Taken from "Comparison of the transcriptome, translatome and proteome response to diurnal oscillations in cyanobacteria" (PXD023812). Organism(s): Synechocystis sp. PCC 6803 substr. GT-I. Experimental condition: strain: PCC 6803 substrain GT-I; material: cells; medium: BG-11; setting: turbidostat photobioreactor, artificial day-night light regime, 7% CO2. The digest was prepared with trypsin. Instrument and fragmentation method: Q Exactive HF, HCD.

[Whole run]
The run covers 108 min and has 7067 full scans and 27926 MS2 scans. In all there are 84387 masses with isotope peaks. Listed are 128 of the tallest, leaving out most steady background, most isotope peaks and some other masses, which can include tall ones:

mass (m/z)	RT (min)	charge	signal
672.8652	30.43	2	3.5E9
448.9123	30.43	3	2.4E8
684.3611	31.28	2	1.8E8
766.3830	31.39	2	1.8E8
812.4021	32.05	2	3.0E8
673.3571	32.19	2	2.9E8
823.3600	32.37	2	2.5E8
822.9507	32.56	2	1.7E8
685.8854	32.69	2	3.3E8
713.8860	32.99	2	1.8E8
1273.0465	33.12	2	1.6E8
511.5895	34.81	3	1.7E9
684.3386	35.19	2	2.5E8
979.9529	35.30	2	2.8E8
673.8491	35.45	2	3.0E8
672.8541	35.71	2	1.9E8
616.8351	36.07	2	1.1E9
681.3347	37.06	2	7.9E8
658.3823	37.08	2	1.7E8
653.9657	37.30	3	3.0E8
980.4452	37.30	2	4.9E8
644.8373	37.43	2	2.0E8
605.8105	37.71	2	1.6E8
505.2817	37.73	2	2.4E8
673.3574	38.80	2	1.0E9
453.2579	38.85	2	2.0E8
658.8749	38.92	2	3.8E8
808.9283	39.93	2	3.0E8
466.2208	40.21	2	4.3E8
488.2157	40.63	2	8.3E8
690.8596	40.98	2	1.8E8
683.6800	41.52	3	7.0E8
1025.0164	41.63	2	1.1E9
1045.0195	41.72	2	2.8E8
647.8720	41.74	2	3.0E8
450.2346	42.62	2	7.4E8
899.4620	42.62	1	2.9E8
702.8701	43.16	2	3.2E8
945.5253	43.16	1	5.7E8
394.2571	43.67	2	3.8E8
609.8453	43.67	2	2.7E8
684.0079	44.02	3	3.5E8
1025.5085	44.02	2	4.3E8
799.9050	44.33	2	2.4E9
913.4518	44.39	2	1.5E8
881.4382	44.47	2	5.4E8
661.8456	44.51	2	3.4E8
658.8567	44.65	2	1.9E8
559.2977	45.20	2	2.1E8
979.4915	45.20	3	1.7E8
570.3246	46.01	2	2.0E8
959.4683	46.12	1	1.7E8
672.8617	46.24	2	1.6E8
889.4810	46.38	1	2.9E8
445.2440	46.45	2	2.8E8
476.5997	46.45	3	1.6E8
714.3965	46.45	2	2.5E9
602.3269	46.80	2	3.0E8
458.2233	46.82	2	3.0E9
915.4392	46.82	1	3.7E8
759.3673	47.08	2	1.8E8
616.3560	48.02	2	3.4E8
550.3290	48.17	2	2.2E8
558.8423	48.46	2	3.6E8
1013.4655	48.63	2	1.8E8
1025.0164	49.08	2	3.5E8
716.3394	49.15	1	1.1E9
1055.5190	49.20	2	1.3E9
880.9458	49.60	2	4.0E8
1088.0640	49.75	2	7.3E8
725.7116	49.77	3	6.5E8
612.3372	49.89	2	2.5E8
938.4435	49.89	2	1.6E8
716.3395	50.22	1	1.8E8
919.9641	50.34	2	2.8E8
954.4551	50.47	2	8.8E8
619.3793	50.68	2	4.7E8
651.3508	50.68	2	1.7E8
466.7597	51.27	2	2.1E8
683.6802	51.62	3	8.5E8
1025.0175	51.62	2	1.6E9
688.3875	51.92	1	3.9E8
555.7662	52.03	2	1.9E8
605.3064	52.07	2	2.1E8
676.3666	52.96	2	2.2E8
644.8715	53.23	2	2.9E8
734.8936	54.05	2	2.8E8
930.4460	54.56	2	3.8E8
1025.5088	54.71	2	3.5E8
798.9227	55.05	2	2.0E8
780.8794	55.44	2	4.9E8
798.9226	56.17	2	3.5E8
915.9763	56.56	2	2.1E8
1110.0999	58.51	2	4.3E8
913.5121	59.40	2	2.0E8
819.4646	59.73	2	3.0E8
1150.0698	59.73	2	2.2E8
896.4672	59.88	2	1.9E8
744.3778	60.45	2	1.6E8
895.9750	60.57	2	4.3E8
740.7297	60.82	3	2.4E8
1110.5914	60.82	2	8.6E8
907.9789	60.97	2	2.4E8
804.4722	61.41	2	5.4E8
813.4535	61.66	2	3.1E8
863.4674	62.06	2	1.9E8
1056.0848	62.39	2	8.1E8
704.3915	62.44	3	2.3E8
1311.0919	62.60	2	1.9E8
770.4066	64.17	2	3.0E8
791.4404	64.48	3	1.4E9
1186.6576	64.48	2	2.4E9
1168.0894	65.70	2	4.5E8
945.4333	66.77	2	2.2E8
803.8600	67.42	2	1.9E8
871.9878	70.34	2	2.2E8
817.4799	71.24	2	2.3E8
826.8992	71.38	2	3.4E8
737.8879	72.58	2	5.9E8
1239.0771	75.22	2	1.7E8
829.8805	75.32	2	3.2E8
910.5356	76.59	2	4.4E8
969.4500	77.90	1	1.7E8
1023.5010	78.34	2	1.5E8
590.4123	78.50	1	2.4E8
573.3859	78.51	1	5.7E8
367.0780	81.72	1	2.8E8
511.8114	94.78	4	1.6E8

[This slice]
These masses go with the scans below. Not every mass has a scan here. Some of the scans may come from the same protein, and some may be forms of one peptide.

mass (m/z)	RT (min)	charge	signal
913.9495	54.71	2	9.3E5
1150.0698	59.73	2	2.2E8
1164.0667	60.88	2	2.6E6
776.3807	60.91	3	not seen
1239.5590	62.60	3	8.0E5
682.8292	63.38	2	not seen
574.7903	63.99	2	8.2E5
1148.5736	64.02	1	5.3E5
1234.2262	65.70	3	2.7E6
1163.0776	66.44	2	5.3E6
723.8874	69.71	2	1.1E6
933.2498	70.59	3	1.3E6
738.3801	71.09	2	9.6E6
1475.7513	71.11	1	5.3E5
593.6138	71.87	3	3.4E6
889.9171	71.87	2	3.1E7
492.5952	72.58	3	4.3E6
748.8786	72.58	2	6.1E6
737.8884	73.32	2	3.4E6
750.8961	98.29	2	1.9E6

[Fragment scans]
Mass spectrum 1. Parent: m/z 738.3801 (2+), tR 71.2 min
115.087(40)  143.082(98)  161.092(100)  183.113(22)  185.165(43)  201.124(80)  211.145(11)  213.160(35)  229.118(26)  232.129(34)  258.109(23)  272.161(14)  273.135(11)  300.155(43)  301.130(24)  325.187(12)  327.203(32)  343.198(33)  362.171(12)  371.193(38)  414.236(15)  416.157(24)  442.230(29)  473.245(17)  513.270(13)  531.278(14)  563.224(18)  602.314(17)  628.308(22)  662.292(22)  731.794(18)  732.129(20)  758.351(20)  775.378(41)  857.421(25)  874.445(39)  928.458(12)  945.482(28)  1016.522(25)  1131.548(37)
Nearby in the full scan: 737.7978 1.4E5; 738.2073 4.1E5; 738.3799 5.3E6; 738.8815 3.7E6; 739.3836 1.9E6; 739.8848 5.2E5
Ranked matches:
1) LVNWDFVAAN[Deamidated]LAAA - 99%
From: Superoxide dismutase [Fe] (sodB, P77968)
Peak identities: {"y2": 161.092, "y3": 232.129, "y6": 531.278, "y7": 602.314, "b2": 213.160, "b3": 327.203, "b5": 628.308, "b6": 775.378, "b7": 874.445, "b8": 945.482, "b9": 1016.522, "b10": 1131.548, "y2-H2O": 143.082, "b6-NH3": 758.351, "b7-NH3": 857.421, "b8-NH3": 928.458, "a2": 185.165, "N[Deamidated]L-CO internal": 201.124, "N[Deamidated]L internal": 229.118, "AAN[Deamidated] internal": 258.109, "NW-CO internal": 273.135, "AN[Deamidated]L internal": 300.155, "NW internal": 301.130, "DFV internal": 362.171, "AAN[Deamidated]L internal": 371.193, "NWD internal": 416.157, "NWDF internal": 563.224}

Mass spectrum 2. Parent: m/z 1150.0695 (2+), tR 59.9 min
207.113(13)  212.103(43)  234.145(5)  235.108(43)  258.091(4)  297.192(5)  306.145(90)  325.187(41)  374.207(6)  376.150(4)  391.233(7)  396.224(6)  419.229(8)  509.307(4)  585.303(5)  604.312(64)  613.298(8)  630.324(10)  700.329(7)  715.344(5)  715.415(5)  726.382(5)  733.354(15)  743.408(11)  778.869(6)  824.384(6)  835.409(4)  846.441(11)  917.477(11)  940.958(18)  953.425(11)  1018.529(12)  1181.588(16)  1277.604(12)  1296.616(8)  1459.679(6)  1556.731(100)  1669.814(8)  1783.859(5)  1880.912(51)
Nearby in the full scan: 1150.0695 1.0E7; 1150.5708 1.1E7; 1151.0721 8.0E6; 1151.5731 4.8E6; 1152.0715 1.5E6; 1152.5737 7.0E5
Ranked matches:
1) AYALPNLPYDYTALEPC[Carbamidomethyl]ISK - 99%
From: Superoxide dismutase [Fe] (sodB, P77968)
Peak identities: {"y2": 234.145, "y5": 604.312, "y6": 733.354, "y7": 846.441, "y8": 917.477, "y9": 1018.529, "y10": 1181.588, "y11": 1296.616, "y12": 1459.679, "y13": 1556.731, "y13^2": 778.869, "y14": 1669.814, "y14^2": 835.409, "y15": 1783.859, "y16": 1880.912, "y16^2": 940.958, "b2": 235.108, "b3": 306.145, "b4": 419.229, "b6": 630.324, "b7": 743.408, "y6-H2O": 715.344, "b6-NH3": 613.298, "b7-NH3": 726.382, "a2": 207.113, "a4": 391.233, "a7": 715.415, "PN internal": 212.103, "PC[Carbamidomethyl] internal": 258.091, "LPN internal": 325.187, "LPY internal": 374.207, "PYD internal": 376.150, "ALPN internal": 396.224, "PNLPY internal": 585.303, "PNLPYD internal": 700.329}

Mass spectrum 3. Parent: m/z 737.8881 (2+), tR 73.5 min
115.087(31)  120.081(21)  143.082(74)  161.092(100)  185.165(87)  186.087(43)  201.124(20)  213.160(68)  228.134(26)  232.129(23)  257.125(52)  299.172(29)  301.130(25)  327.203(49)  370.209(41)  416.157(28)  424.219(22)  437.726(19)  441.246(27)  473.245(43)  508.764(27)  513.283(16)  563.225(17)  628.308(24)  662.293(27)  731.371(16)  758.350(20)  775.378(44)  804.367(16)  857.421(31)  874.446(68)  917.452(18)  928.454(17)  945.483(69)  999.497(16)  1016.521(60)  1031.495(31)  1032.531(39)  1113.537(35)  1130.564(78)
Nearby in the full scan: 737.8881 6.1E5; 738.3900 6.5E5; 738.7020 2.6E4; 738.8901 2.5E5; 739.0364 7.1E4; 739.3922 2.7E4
Compared with scan 1, the neutral mass is about 0.98 Da lighter. Shared peaks include that scan's b3, b5, b6, b7, b8, b9, y2 and y3. Shifted by that mass: scan 1's b10 to 1130.564.
Ranked matches:
1) LVNWDFVAANLAAA - 99%
From: Superoxide dismutase [Fe] (sodB, P77968)
Peak identities: {"y2": 161.092, "y3": 232.129, "b2": 213.160, "b3": 327.203, "b4": 513.283, "b5": 628.308, "b6": 775.378, "b7": 874.446, "b8": 945.483, "b9": 1016.521, "b10": 1130.564, "y2-H2O": 143.082, "b6-NH3": 758.350, "b7-NH3": 857.421, "b8-NH3": 928.454, "b9-NH3": 999.497, "b10-NH3": 1113.537, "a2": 185.165, "AN internal": 186.087, "NL internal": 228.134, "AAN internal": 257.125, "ANL internal": 299.172, "NW internal": 301.130, "AANL internal": 370.209, "NWD internal": 416.157, "NWDF internal": 563.225, "immonium F": 120.081}

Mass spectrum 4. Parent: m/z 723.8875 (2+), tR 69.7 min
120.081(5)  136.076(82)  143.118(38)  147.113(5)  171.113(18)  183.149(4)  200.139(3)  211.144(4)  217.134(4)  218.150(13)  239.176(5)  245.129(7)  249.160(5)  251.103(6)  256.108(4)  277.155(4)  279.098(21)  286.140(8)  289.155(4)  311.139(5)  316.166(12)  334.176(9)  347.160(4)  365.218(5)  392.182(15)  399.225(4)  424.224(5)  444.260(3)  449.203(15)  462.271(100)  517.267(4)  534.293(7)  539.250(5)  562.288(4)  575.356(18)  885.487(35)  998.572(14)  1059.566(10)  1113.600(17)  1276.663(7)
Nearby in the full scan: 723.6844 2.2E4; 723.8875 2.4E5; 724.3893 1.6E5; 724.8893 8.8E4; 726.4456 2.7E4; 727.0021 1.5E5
Ranked matches:
1) GLYDLYFLPFAK - 99%
From: Sll0254 protein (sll0254, P73872)
Peak identities: {"y1": 147.113, "y2": 218.150, "y3": 365.218, "y4": 462.271, "y5": 575.356, "y7": 885.487, "y8": 998.572, "y9": 1113.600, "y10": 1276.663, "b2": 171.113, "b3": 334.176, "b4": 449.203, "b5": 562.288, "y2-H2O": 200.139, "y4-H2O": 444.260, "b3-H2O": 316.166, "a2": 143.118, "a5": 534.293, "LP-CO internal": 183.149, "LP internal": 211.144, "PF-CO internal": 217.134, "PF internal": 245.129, "LY-CO internal": 249.160, "YD-CO internal": 251.103, "LY internal": 277.155, "YD internal": 279.098, "YF internal": 311.139, "LYD internal": 392.182, "LYF internal": 424.224, "DLYF internal": 539.250, "immonium F": 120.081, "immonium Y": 136.076}

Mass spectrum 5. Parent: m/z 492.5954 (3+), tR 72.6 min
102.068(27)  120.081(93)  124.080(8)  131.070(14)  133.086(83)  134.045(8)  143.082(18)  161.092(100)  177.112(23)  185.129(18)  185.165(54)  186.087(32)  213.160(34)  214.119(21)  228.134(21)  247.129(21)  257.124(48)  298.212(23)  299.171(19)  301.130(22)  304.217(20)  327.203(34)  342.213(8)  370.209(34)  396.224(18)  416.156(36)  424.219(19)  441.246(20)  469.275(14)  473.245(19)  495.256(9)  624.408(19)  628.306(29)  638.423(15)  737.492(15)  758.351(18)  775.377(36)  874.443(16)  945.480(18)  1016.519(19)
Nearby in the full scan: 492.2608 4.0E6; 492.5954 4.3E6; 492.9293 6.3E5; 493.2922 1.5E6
Ranked matches:
1) LVNWDFVAANLAAA with an M+1 precursor - 99%
From: Superoxide dismutase [Fe] (sodB, P77968)
Peak identities: {"y2": 161.092, "b2": 213.160, "b3": 327.203, "b5": 628.306, "b6": 775.377, "b7": 874.443, "b8": 945.480, "b9": 1016.519, "y2-H2O": 143.082, "y3-H2O": 214.119, "b6-NH3": 758.351, "a2": 185.165, "LA internal": 185.129, "AN internal": 186.087, "NL internal": 228.134, "AAN internal": 257.124, "ANL internal": 299.171, "NW internal": 301.130, "AANL internal": 370.209, "NWD internal": 416.156, "immonium F": 120.081}

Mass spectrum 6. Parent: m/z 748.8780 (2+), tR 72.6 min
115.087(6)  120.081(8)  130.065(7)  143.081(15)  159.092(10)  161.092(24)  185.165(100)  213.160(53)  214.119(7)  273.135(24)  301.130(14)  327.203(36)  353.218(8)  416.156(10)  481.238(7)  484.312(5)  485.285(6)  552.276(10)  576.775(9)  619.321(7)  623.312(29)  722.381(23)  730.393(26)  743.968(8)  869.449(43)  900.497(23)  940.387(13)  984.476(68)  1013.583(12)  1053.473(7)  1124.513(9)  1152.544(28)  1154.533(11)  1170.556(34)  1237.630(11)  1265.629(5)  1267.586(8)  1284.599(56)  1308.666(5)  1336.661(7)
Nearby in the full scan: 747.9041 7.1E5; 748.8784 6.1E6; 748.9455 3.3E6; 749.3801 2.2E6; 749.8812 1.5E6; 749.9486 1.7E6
Ranked matches: none found

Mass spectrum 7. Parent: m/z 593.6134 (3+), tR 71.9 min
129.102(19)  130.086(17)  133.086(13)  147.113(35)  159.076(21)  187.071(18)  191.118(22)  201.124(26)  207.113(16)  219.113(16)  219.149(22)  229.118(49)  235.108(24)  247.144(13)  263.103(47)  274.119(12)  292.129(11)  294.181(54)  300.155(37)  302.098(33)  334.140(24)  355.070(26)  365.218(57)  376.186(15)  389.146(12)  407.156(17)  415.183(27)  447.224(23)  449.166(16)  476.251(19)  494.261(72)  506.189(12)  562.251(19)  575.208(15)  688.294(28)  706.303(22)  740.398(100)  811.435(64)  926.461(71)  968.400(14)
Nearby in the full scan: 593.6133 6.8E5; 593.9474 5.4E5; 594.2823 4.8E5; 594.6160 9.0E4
Ranked matches:
1) IN[Deamidated]ADFGSFDAFVEAFK - 98%
From: Superoxide dismutase [Fe] (sodB, P77968)
Peak identities: {"y1": 147.113, "y2": 294.181, "y3": 365.218, "y4": 494.261, "y6": 740.398, "y7": 811.435, "y8": 926.461, "b2": 229.118, "b3": 300.155, "b4": 415.183, "b5": 562.251, "b7": 706.303, "b9": 968.400, "y1-H2O": 129.102, "y1-NH3": 130.086, "y4-H2O": 476.251, "b7-H2O": 688.294, "a2": 201.124, "N[Deamidated]A-CO internal": 159.076, "N[Deamidated]A internal": 187.071, "AF-CO internal": 191.118, "SF-CO internal": 207.113, "AF internal": 219.113, "FV-CO internal": 219.149, "SF internal": 235.108, "FV internal": 247.144, "DF internal": 263.103, "FGS-H2O internal": 274.119, "FGS internal": 292.129, "N[Deamidated]AD internal": 302.098, "ADF internal": 334.140, "FVE internal": 376.186, "DFGS internal": 407.156, "AFVE internal": 447.224, "N[Deamidated]ADF internal": 449.166}

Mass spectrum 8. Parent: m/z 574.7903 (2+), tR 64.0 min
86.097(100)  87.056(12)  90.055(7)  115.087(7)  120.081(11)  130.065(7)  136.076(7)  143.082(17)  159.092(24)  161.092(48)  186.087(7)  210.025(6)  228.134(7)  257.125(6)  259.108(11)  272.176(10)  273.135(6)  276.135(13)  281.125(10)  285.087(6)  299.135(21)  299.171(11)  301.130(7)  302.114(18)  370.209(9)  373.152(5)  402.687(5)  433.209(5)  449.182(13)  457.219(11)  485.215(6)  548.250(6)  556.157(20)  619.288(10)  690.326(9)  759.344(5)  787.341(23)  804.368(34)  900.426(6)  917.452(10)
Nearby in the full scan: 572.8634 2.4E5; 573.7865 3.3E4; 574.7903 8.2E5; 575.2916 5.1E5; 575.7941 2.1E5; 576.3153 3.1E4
Compared with scan 3, this peptide measures about 326.20 Da lighter. Recurring here: that scan's y2. Moved by the same mass: that scan's b5 to 302.114 (b2 here), b6 to 449.182 (b3 here), b7 to 548.250 (b4 here), b8 to 619.288 (b5 here), b9 to 690.326 (b6 here).
Ranked matches:
1) WDFVAANLAAA - 99%
From: Superoxide dismutase [Fe] (sodB, P77968)
Peak identities: {"y1": 90.055, "y2": 161.092, "b2": 302.114, "b3": 449.182, "b4": 548.250, "b5": 619.288, "b6": 690.326, "b7": 804.368, "b8": 917.452, "y2-H2O": 143.082, "b7-NH3": 787.341, "b8-NH3": 900.426, "AN internal": 186.087, "NL internal": 228.134, "AAN internal": 257.125, "ANL internal": 299.171, "AANL internal": 370.209, "DFVA internal": 433.209, "immonium L/I": 86.097, "immonium N": 87.056, "immonium F": 120.081, "immonium W": 159.092}

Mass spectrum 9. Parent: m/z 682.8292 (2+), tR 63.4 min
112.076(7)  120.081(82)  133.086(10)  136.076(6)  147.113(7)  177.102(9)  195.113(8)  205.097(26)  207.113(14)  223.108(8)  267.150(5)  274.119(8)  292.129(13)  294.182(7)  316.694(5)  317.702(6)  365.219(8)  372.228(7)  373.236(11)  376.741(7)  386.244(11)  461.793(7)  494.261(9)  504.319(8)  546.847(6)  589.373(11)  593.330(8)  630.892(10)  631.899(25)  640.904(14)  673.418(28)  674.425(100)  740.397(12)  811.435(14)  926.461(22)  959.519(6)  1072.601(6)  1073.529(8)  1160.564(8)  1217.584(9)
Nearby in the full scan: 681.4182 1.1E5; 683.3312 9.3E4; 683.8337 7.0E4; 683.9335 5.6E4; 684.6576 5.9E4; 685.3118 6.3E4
Relative to scan 7, the neutral mass is about 414.17 Da lighter. Recurring here: that scan's y1, y2, y3, y4, y6, y7 and y8. Shifted by that mass: that scan's b7 to 292.129 (b3 here).
Ranked matches:
1) FGSFDAFVEAFK - 99%
From: Superoxide dismutase [Fe] (sodB, P77968)
Peak identities: {"y1": 147.113, "y2": 294.182, "y3": 365.219, "y4": 494.261, "y5": 593.330, "y6": 740.397, "y7": 811.435, "y8": 926.461, "y9": 1073.529, "y10": 1160.564, "y11": 1217.584, "b2": 205.097, "b3": 292.129, "b3-H2O": 274.119, "a2": 177.102, "immonium F": 120.081}

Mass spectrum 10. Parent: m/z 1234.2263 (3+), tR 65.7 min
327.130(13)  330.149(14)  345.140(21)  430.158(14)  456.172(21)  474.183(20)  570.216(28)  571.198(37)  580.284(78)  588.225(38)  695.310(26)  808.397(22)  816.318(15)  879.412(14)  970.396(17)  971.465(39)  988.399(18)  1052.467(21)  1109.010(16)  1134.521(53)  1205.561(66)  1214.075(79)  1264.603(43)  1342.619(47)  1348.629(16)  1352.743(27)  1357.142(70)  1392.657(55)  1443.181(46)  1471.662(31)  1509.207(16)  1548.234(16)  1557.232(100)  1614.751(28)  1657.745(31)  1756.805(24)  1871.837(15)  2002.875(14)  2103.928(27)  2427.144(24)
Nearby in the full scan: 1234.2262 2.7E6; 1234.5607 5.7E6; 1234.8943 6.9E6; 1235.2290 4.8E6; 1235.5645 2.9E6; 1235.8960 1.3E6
Ranked matches:
1) TGN[Deamidated]AENPMTAGQTPLLTMDVWEHAYYLDYQNR - 95%
From: Superoxide dismutase [Fe] (sodB, P77968)
Peak identities: {"y4": 580.284, "y5": 695.310, "y6": 808.397, "y7": 971.465, "y8": 1134.521, "y9": 1205.561, "y10": 1342.619, "y11": 1471.662, "y12": 1657.745, "y13": 1756.805, "y14": 1871.837, "y15": 2002.875, "y16": 2103.928, "y16^2": 1052.467, "y17^2": 1109.010, "y19": 2427.144, "y19^2": 1214.075, "y20^2": 1264.603, "y22^2": 1357.142, "y23^2": 1392.657, "y24^2": 1443.181, "y26^2": 1557.232, "b4": 345.140, "b5": 474.183, "b6": 588.225, "b8": 816.318, "b10": 988.399, "y22-NH3^2": 1348.629, "y26-H2O^2": 1548.234, "b4-H2O": 327.130, "b5-H2O": 456.172, "b6-H2O": 570.216, "b6-NH3": 571.198, "b10-H2O": 970.396, "PMT internal": 330.149, "N[Deamidated]AEN internal": 430.158}

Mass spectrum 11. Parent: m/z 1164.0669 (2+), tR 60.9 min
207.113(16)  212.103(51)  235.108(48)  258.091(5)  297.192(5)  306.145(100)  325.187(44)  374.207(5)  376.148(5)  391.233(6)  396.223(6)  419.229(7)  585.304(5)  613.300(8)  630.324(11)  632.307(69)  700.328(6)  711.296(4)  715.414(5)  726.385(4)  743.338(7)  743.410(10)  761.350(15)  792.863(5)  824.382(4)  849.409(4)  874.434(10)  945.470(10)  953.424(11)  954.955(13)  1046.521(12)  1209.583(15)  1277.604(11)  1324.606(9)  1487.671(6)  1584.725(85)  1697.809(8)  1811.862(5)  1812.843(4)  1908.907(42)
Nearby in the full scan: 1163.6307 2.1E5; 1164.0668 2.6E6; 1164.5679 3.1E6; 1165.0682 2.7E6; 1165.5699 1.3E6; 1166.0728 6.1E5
Relative to scan 2, this peptide measures about 27.99 Da heavier. The peaks in common include that scan's b2, b3, b4, b6 and b7. Moved by the same mass: scan 2's y5 to 632.307, y6 to 761.350, y7 to 874.434, y8 to 945.470, y9 to 1046.521.
Ranked matches:
1) AYALPNLPYDYTALEPC[Carbamidomethyl]IS[Formyl]K - 85%
From: Superoxide dismutase [Fe] (sodB, P77968)
Peak identities: {"y5": 632.307, "y6": 761.350, "y7": 874.434, "y8": 945.470, "y9": 1046.521, "y10": 1209.583, "y11": 1324.606, "y12": 1487.671, "y13": 1584.725, "y13^2": 792.863, "y14": 1697.809, "y14^2": 849.409, "y15": 1811.862, "y16": 1908.907, "y16^2": 954.955, "b2": 235.108, "b3": 306.145, "b4": 419.229, "b6": 630.324, "b7": 743.410, "y6-H2O": 743.338, "b6-NH3": 613.300, "b7-NH3": 726.385, "a2": 207.113, "a4": 391.233, "a7": 715.414, "PN internal": 212.103, "PC[Carbamidomethyl] internal": 258.091, "LPN internal": 325.187, "LPY internal": 374.207, "PYD internal": 376.148, "ALPN internal": 396.223, "PNLPY internal": 585.304, "PNLPYD internal": 700.328, "PYDYTA internal": 711.296}

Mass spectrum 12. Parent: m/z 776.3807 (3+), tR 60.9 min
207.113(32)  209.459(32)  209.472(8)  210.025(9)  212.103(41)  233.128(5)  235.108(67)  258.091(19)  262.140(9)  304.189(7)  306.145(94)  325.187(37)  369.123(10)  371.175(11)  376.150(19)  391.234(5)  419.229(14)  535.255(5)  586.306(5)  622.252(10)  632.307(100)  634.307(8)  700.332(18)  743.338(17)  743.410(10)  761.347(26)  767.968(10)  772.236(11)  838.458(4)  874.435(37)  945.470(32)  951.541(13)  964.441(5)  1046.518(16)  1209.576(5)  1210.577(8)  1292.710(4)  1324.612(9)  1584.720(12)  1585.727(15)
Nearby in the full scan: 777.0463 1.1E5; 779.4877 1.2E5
The same neutral mass as scan 11, at another charge and at about the same time. The peaks in common include that scan's y5, y6, y7, y8, y9, y10, y11 and y13.
Ranked matches:
1) AYALPNLPYDYTALEPC[Carbamidomethyl]IS[Formyl]K - 90%
From: Superoxide dismutase [Fe] (sodB, P77968)
Peak identities: {"y2": 262.140, "y4": 535.255, "y5": 632.307, "y6": 761.347, "y7": 874.435, "y8": 945.470, "y9": 1046.518, "y10": 1209.576, "y11": 1324.612, "y13": 1584.720, "b2": 235.108, "b3": 306.145, "b4": 419.229, "b7": 743.410, "y6-H2O": 743.338, "a2": 207.113, "a4": 391.234, "PN internal": 212.103, "PC[Carbamidomethyl] internal": 258.091, "LPN internal": 325.187, "PC[Carbamidomethyl]I internal": 371.175, "PYD internal": 376.150, "PNLPYD internal": 700.332, "y13+i": 1585.727}

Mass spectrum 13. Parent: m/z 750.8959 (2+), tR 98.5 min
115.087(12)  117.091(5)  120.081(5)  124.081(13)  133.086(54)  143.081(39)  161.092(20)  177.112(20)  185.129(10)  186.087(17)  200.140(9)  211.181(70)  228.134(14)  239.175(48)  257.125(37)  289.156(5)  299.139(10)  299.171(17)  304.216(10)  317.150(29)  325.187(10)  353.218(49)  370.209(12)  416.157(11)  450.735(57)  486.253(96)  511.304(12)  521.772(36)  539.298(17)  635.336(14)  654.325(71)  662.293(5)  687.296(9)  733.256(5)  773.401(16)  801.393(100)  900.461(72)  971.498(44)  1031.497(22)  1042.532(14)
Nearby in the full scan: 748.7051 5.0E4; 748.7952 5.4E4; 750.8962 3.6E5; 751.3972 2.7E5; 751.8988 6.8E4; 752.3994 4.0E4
Compared with scan 3, this peptide measures about 26.02 Da heavier. Shared peaks include that scan's y2. Shifted by that mass: that scan's b2 to 239.175, b3 to 353.218, b4 to 539.298, b5 to 654.325, b6 to 801.393.
Ranked matches:
1) [Delta:H(2)C(2)]-LVNWDFVAANLAAA - 90%
From: Superoxide dismutase [Fe] (sodB, P77968)
Peak identities: {"y2": 161.092, "b2": 239.175, "b3": 353.218, "b4": 539.298, "b5": 654.325, "b6": 801.393, "b7": 900.461, "b8": 971.498, "b9": 1042.532, "y2-H2O": 143.081, "a2": 211.181, "a4": 511.304, "a6": 773.401, "LA internal": 185.129, "AN internal": 186.087, "NL-CO internal": 200.140, "NL internal": 228.134, "AAN internal": 257.125, "ANL internal": 299.171, "AANL internal": 370.209, "NWD internal": 416.157, "immonium F": 120.081}

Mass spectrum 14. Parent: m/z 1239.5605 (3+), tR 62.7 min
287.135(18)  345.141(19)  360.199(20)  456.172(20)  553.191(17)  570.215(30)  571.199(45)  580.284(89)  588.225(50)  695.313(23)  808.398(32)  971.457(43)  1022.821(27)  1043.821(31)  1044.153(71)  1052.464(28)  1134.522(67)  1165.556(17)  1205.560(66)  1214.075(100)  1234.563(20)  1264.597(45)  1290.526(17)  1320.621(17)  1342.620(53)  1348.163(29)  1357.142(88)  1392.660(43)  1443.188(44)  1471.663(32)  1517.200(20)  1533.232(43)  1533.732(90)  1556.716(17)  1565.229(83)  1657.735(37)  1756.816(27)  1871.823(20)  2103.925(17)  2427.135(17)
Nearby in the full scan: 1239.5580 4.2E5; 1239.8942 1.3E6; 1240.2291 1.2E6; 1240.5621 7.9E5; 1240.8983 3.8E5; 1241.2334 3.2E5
Compared with scan 10, this peptide measures about 16.00 Da heavier. Shared peaks include that scan's y16, y16^2, y19, y19^2, y20^2, y22^2, y23^2 and y24^2. Shifted by that mass, divided by the ion's charge: that scan's y26^2 to 1565.229.
Ranked matches:
1) TGN[Deamidated]AENPM[Oxidation]TAGQTPLLTMDVWEHAYYLDYQNR - 90%
From: Superoxide dismutase [Fe] (sodB, P77968)
Peak identities: {"y4": 580.284, "y5": 695.313, "y6": 808.398, "y7": 971.457, "y8": 1134.522, "y9": 1205.560, "y10": 1342.620, "y11": 1471.663, "y12": 1657.735, "y13": 1756.816, "y14": 1871.823, "y16": 2103.925, "y16^2": 1052.464, "y18^2": 1165.556, "y19": 2427.135, "y19^2": 1214.075, "y20^2": 1264.597, "y22^2": 1357.142, "y23^2": 1392.660, "y24^2": 1443.188, "y26^2": 1565.229, "b4": 345.141, "b6": 588.225, "b13": 1290.526, "y26-CH4SO^2": 1533.232, "y26-NH3^2": 1556.716, "b5-H2O": 456.172, "b6-H2O": 570.215, "b6-NH3": 571.199, "GQT internal": 287.135, "y26-CH4SO^2+i": 1533.732}

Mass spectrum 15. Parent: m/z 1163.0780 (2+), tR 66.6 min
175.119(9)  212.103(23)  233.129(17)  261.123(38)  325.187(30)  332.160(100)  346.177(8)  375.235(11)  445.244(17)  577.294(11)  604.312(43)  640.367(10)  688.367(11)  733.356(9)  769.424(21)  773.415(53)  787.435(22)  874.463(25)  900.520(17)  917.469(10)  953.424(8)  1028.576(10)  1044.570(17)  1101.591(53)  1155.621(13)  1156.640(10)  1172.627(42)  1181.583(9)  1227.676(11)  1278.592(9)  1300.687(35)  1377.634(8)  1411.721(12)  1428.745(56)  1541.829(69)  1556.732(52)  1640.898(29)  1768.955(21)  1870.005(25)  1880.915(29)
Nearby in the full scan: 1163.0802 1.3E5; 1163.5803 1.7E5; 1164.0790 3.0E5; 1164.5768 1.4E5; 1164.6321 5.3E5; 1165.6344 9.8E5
Ranked matches:
1) [Delta:H(2)C(2)]-AYALPNLPYDYTALEPC[Carbamidomethyl]ISK - 35%
From: Superoxide dismutase [Fe] (sodB, P77968), if the peptide is right
Peak identities: {"y5": 604.312, "y6": 733.356, "y8": 917.469, "y10": 1181.583, "y13": 1556.732, "y16": 1880.915, "b2": 261.123, "b3": 332.160, "b4": 445.244, "b7": 769.424, "a2": 233.129, "LPN internal": 325.187}

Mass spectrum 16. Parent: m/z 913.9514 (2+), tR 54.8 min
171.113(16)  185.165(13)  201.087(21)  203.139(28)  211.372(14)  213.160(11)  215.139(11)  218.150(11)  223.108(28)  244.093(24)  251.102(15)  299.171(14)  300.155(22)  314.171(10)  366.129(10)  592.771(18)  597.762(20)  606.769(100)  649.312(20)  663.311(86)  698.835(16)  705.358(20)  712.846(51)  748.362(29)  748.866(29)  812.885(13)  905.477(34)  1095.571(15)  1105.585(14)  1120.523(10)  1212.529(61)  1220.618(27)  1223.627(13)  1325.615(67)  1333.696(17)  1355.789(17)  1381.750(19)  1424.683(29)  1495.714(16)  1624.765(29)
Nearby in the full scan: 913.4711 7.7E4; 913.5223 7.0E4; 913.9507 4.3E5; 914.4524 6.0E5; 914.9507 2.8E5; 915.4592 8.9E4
Ranked matches:
1) SYDQLDSITVSDWVAK - 90%
From: Sll0254 protein (sll0254, P73872)
Peak identities: {"y2": 218.150, "y6": 705.358, "y8": 905.477, "y10": 1105.585, "y11": 1220.618, "y12": 1333.696, "b2": 251.102, "b3": 366.129, "a2": 223.108}

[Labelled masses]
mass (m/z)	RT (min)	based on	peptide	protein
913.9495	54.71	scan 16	SYDQLDSITVSDWVAK	Sll0254 protein (P73872)
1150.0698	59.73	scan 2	AYALPNLPYDYTALEPC[Carbamidomethyl]ISK	sodB
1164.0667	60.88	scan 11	AYALPNLPYDYTALEPC[Carbamidomethyl]IS[Formyl]K	sodB
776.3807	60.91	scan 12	AYALPNLPYDYTALEPC[Carbamidomethyl]IS[Formyl]K	sodB
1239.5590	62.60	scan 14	TGN[Deamidated]AENPM[Oxidation]TAGQTPLLTMDVWEHAYYLDYQNR	sodB
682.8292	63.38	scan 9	FGSFDAFVEAFK	sodB
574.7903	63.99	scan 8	WDFVAANLAAA	sodB
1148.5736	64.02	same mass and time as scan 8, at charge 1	WDFVAANLAAA	sodB
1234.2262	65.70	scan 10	TGN[Deamidated]AENPMTAGQTPLLTMDVWEHAYYLDYQNR	sodB
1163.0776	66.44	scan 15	[Delta:H(2)C(2)]-AYALPNLPYDYTALEPC[Carbamidomethyl]ISK (only a guess)	sodB, if the peptide is right
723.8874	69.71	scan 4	GLYDLYFLPFAK	Sll0254 protein (P73872)
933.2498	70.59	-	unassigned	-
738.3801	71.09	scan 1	LVNWDFVAAN[Deamidated]LAAA	sodB
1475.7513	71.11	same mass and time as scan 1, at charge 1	LVNWDFVAAN[Deamidated]LAAA	sodB
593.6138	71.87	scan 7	IN[Deamidated]ADFGSFDAFVEAFK	sodB
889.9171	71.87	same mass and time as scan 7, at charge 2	IN[Deamidated]ADFGSFDAFVEAFK	sodB
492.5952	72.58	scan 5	LVNWDFVAANLAAA with an M+1 precursor	sodB
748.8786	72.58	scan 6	unassigned	-
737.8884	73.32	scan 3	LVNWDFVAANLAAA	sodB
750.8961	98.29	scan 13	[Delta:H(2)C(2)]-LVNWDFVAANLAAA	sodB

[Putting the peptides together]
- Scans 1, 2, 3, 5, 7, 8, 9, 10, 11, 12, 13 and 14: 6 peptides of Superoxide dismutase [Fe] (sodB, P77968). These scans cover residues 2-21, 102-117, 143-174 and 186-199 of its 199 residues. Scan 15 may belong here too.
- Scans 4 and 16: 2 peptides of Sll0254 protein (sll0254, P73872). These scans cover residues 205-220 and 225-236 of its 650 residues.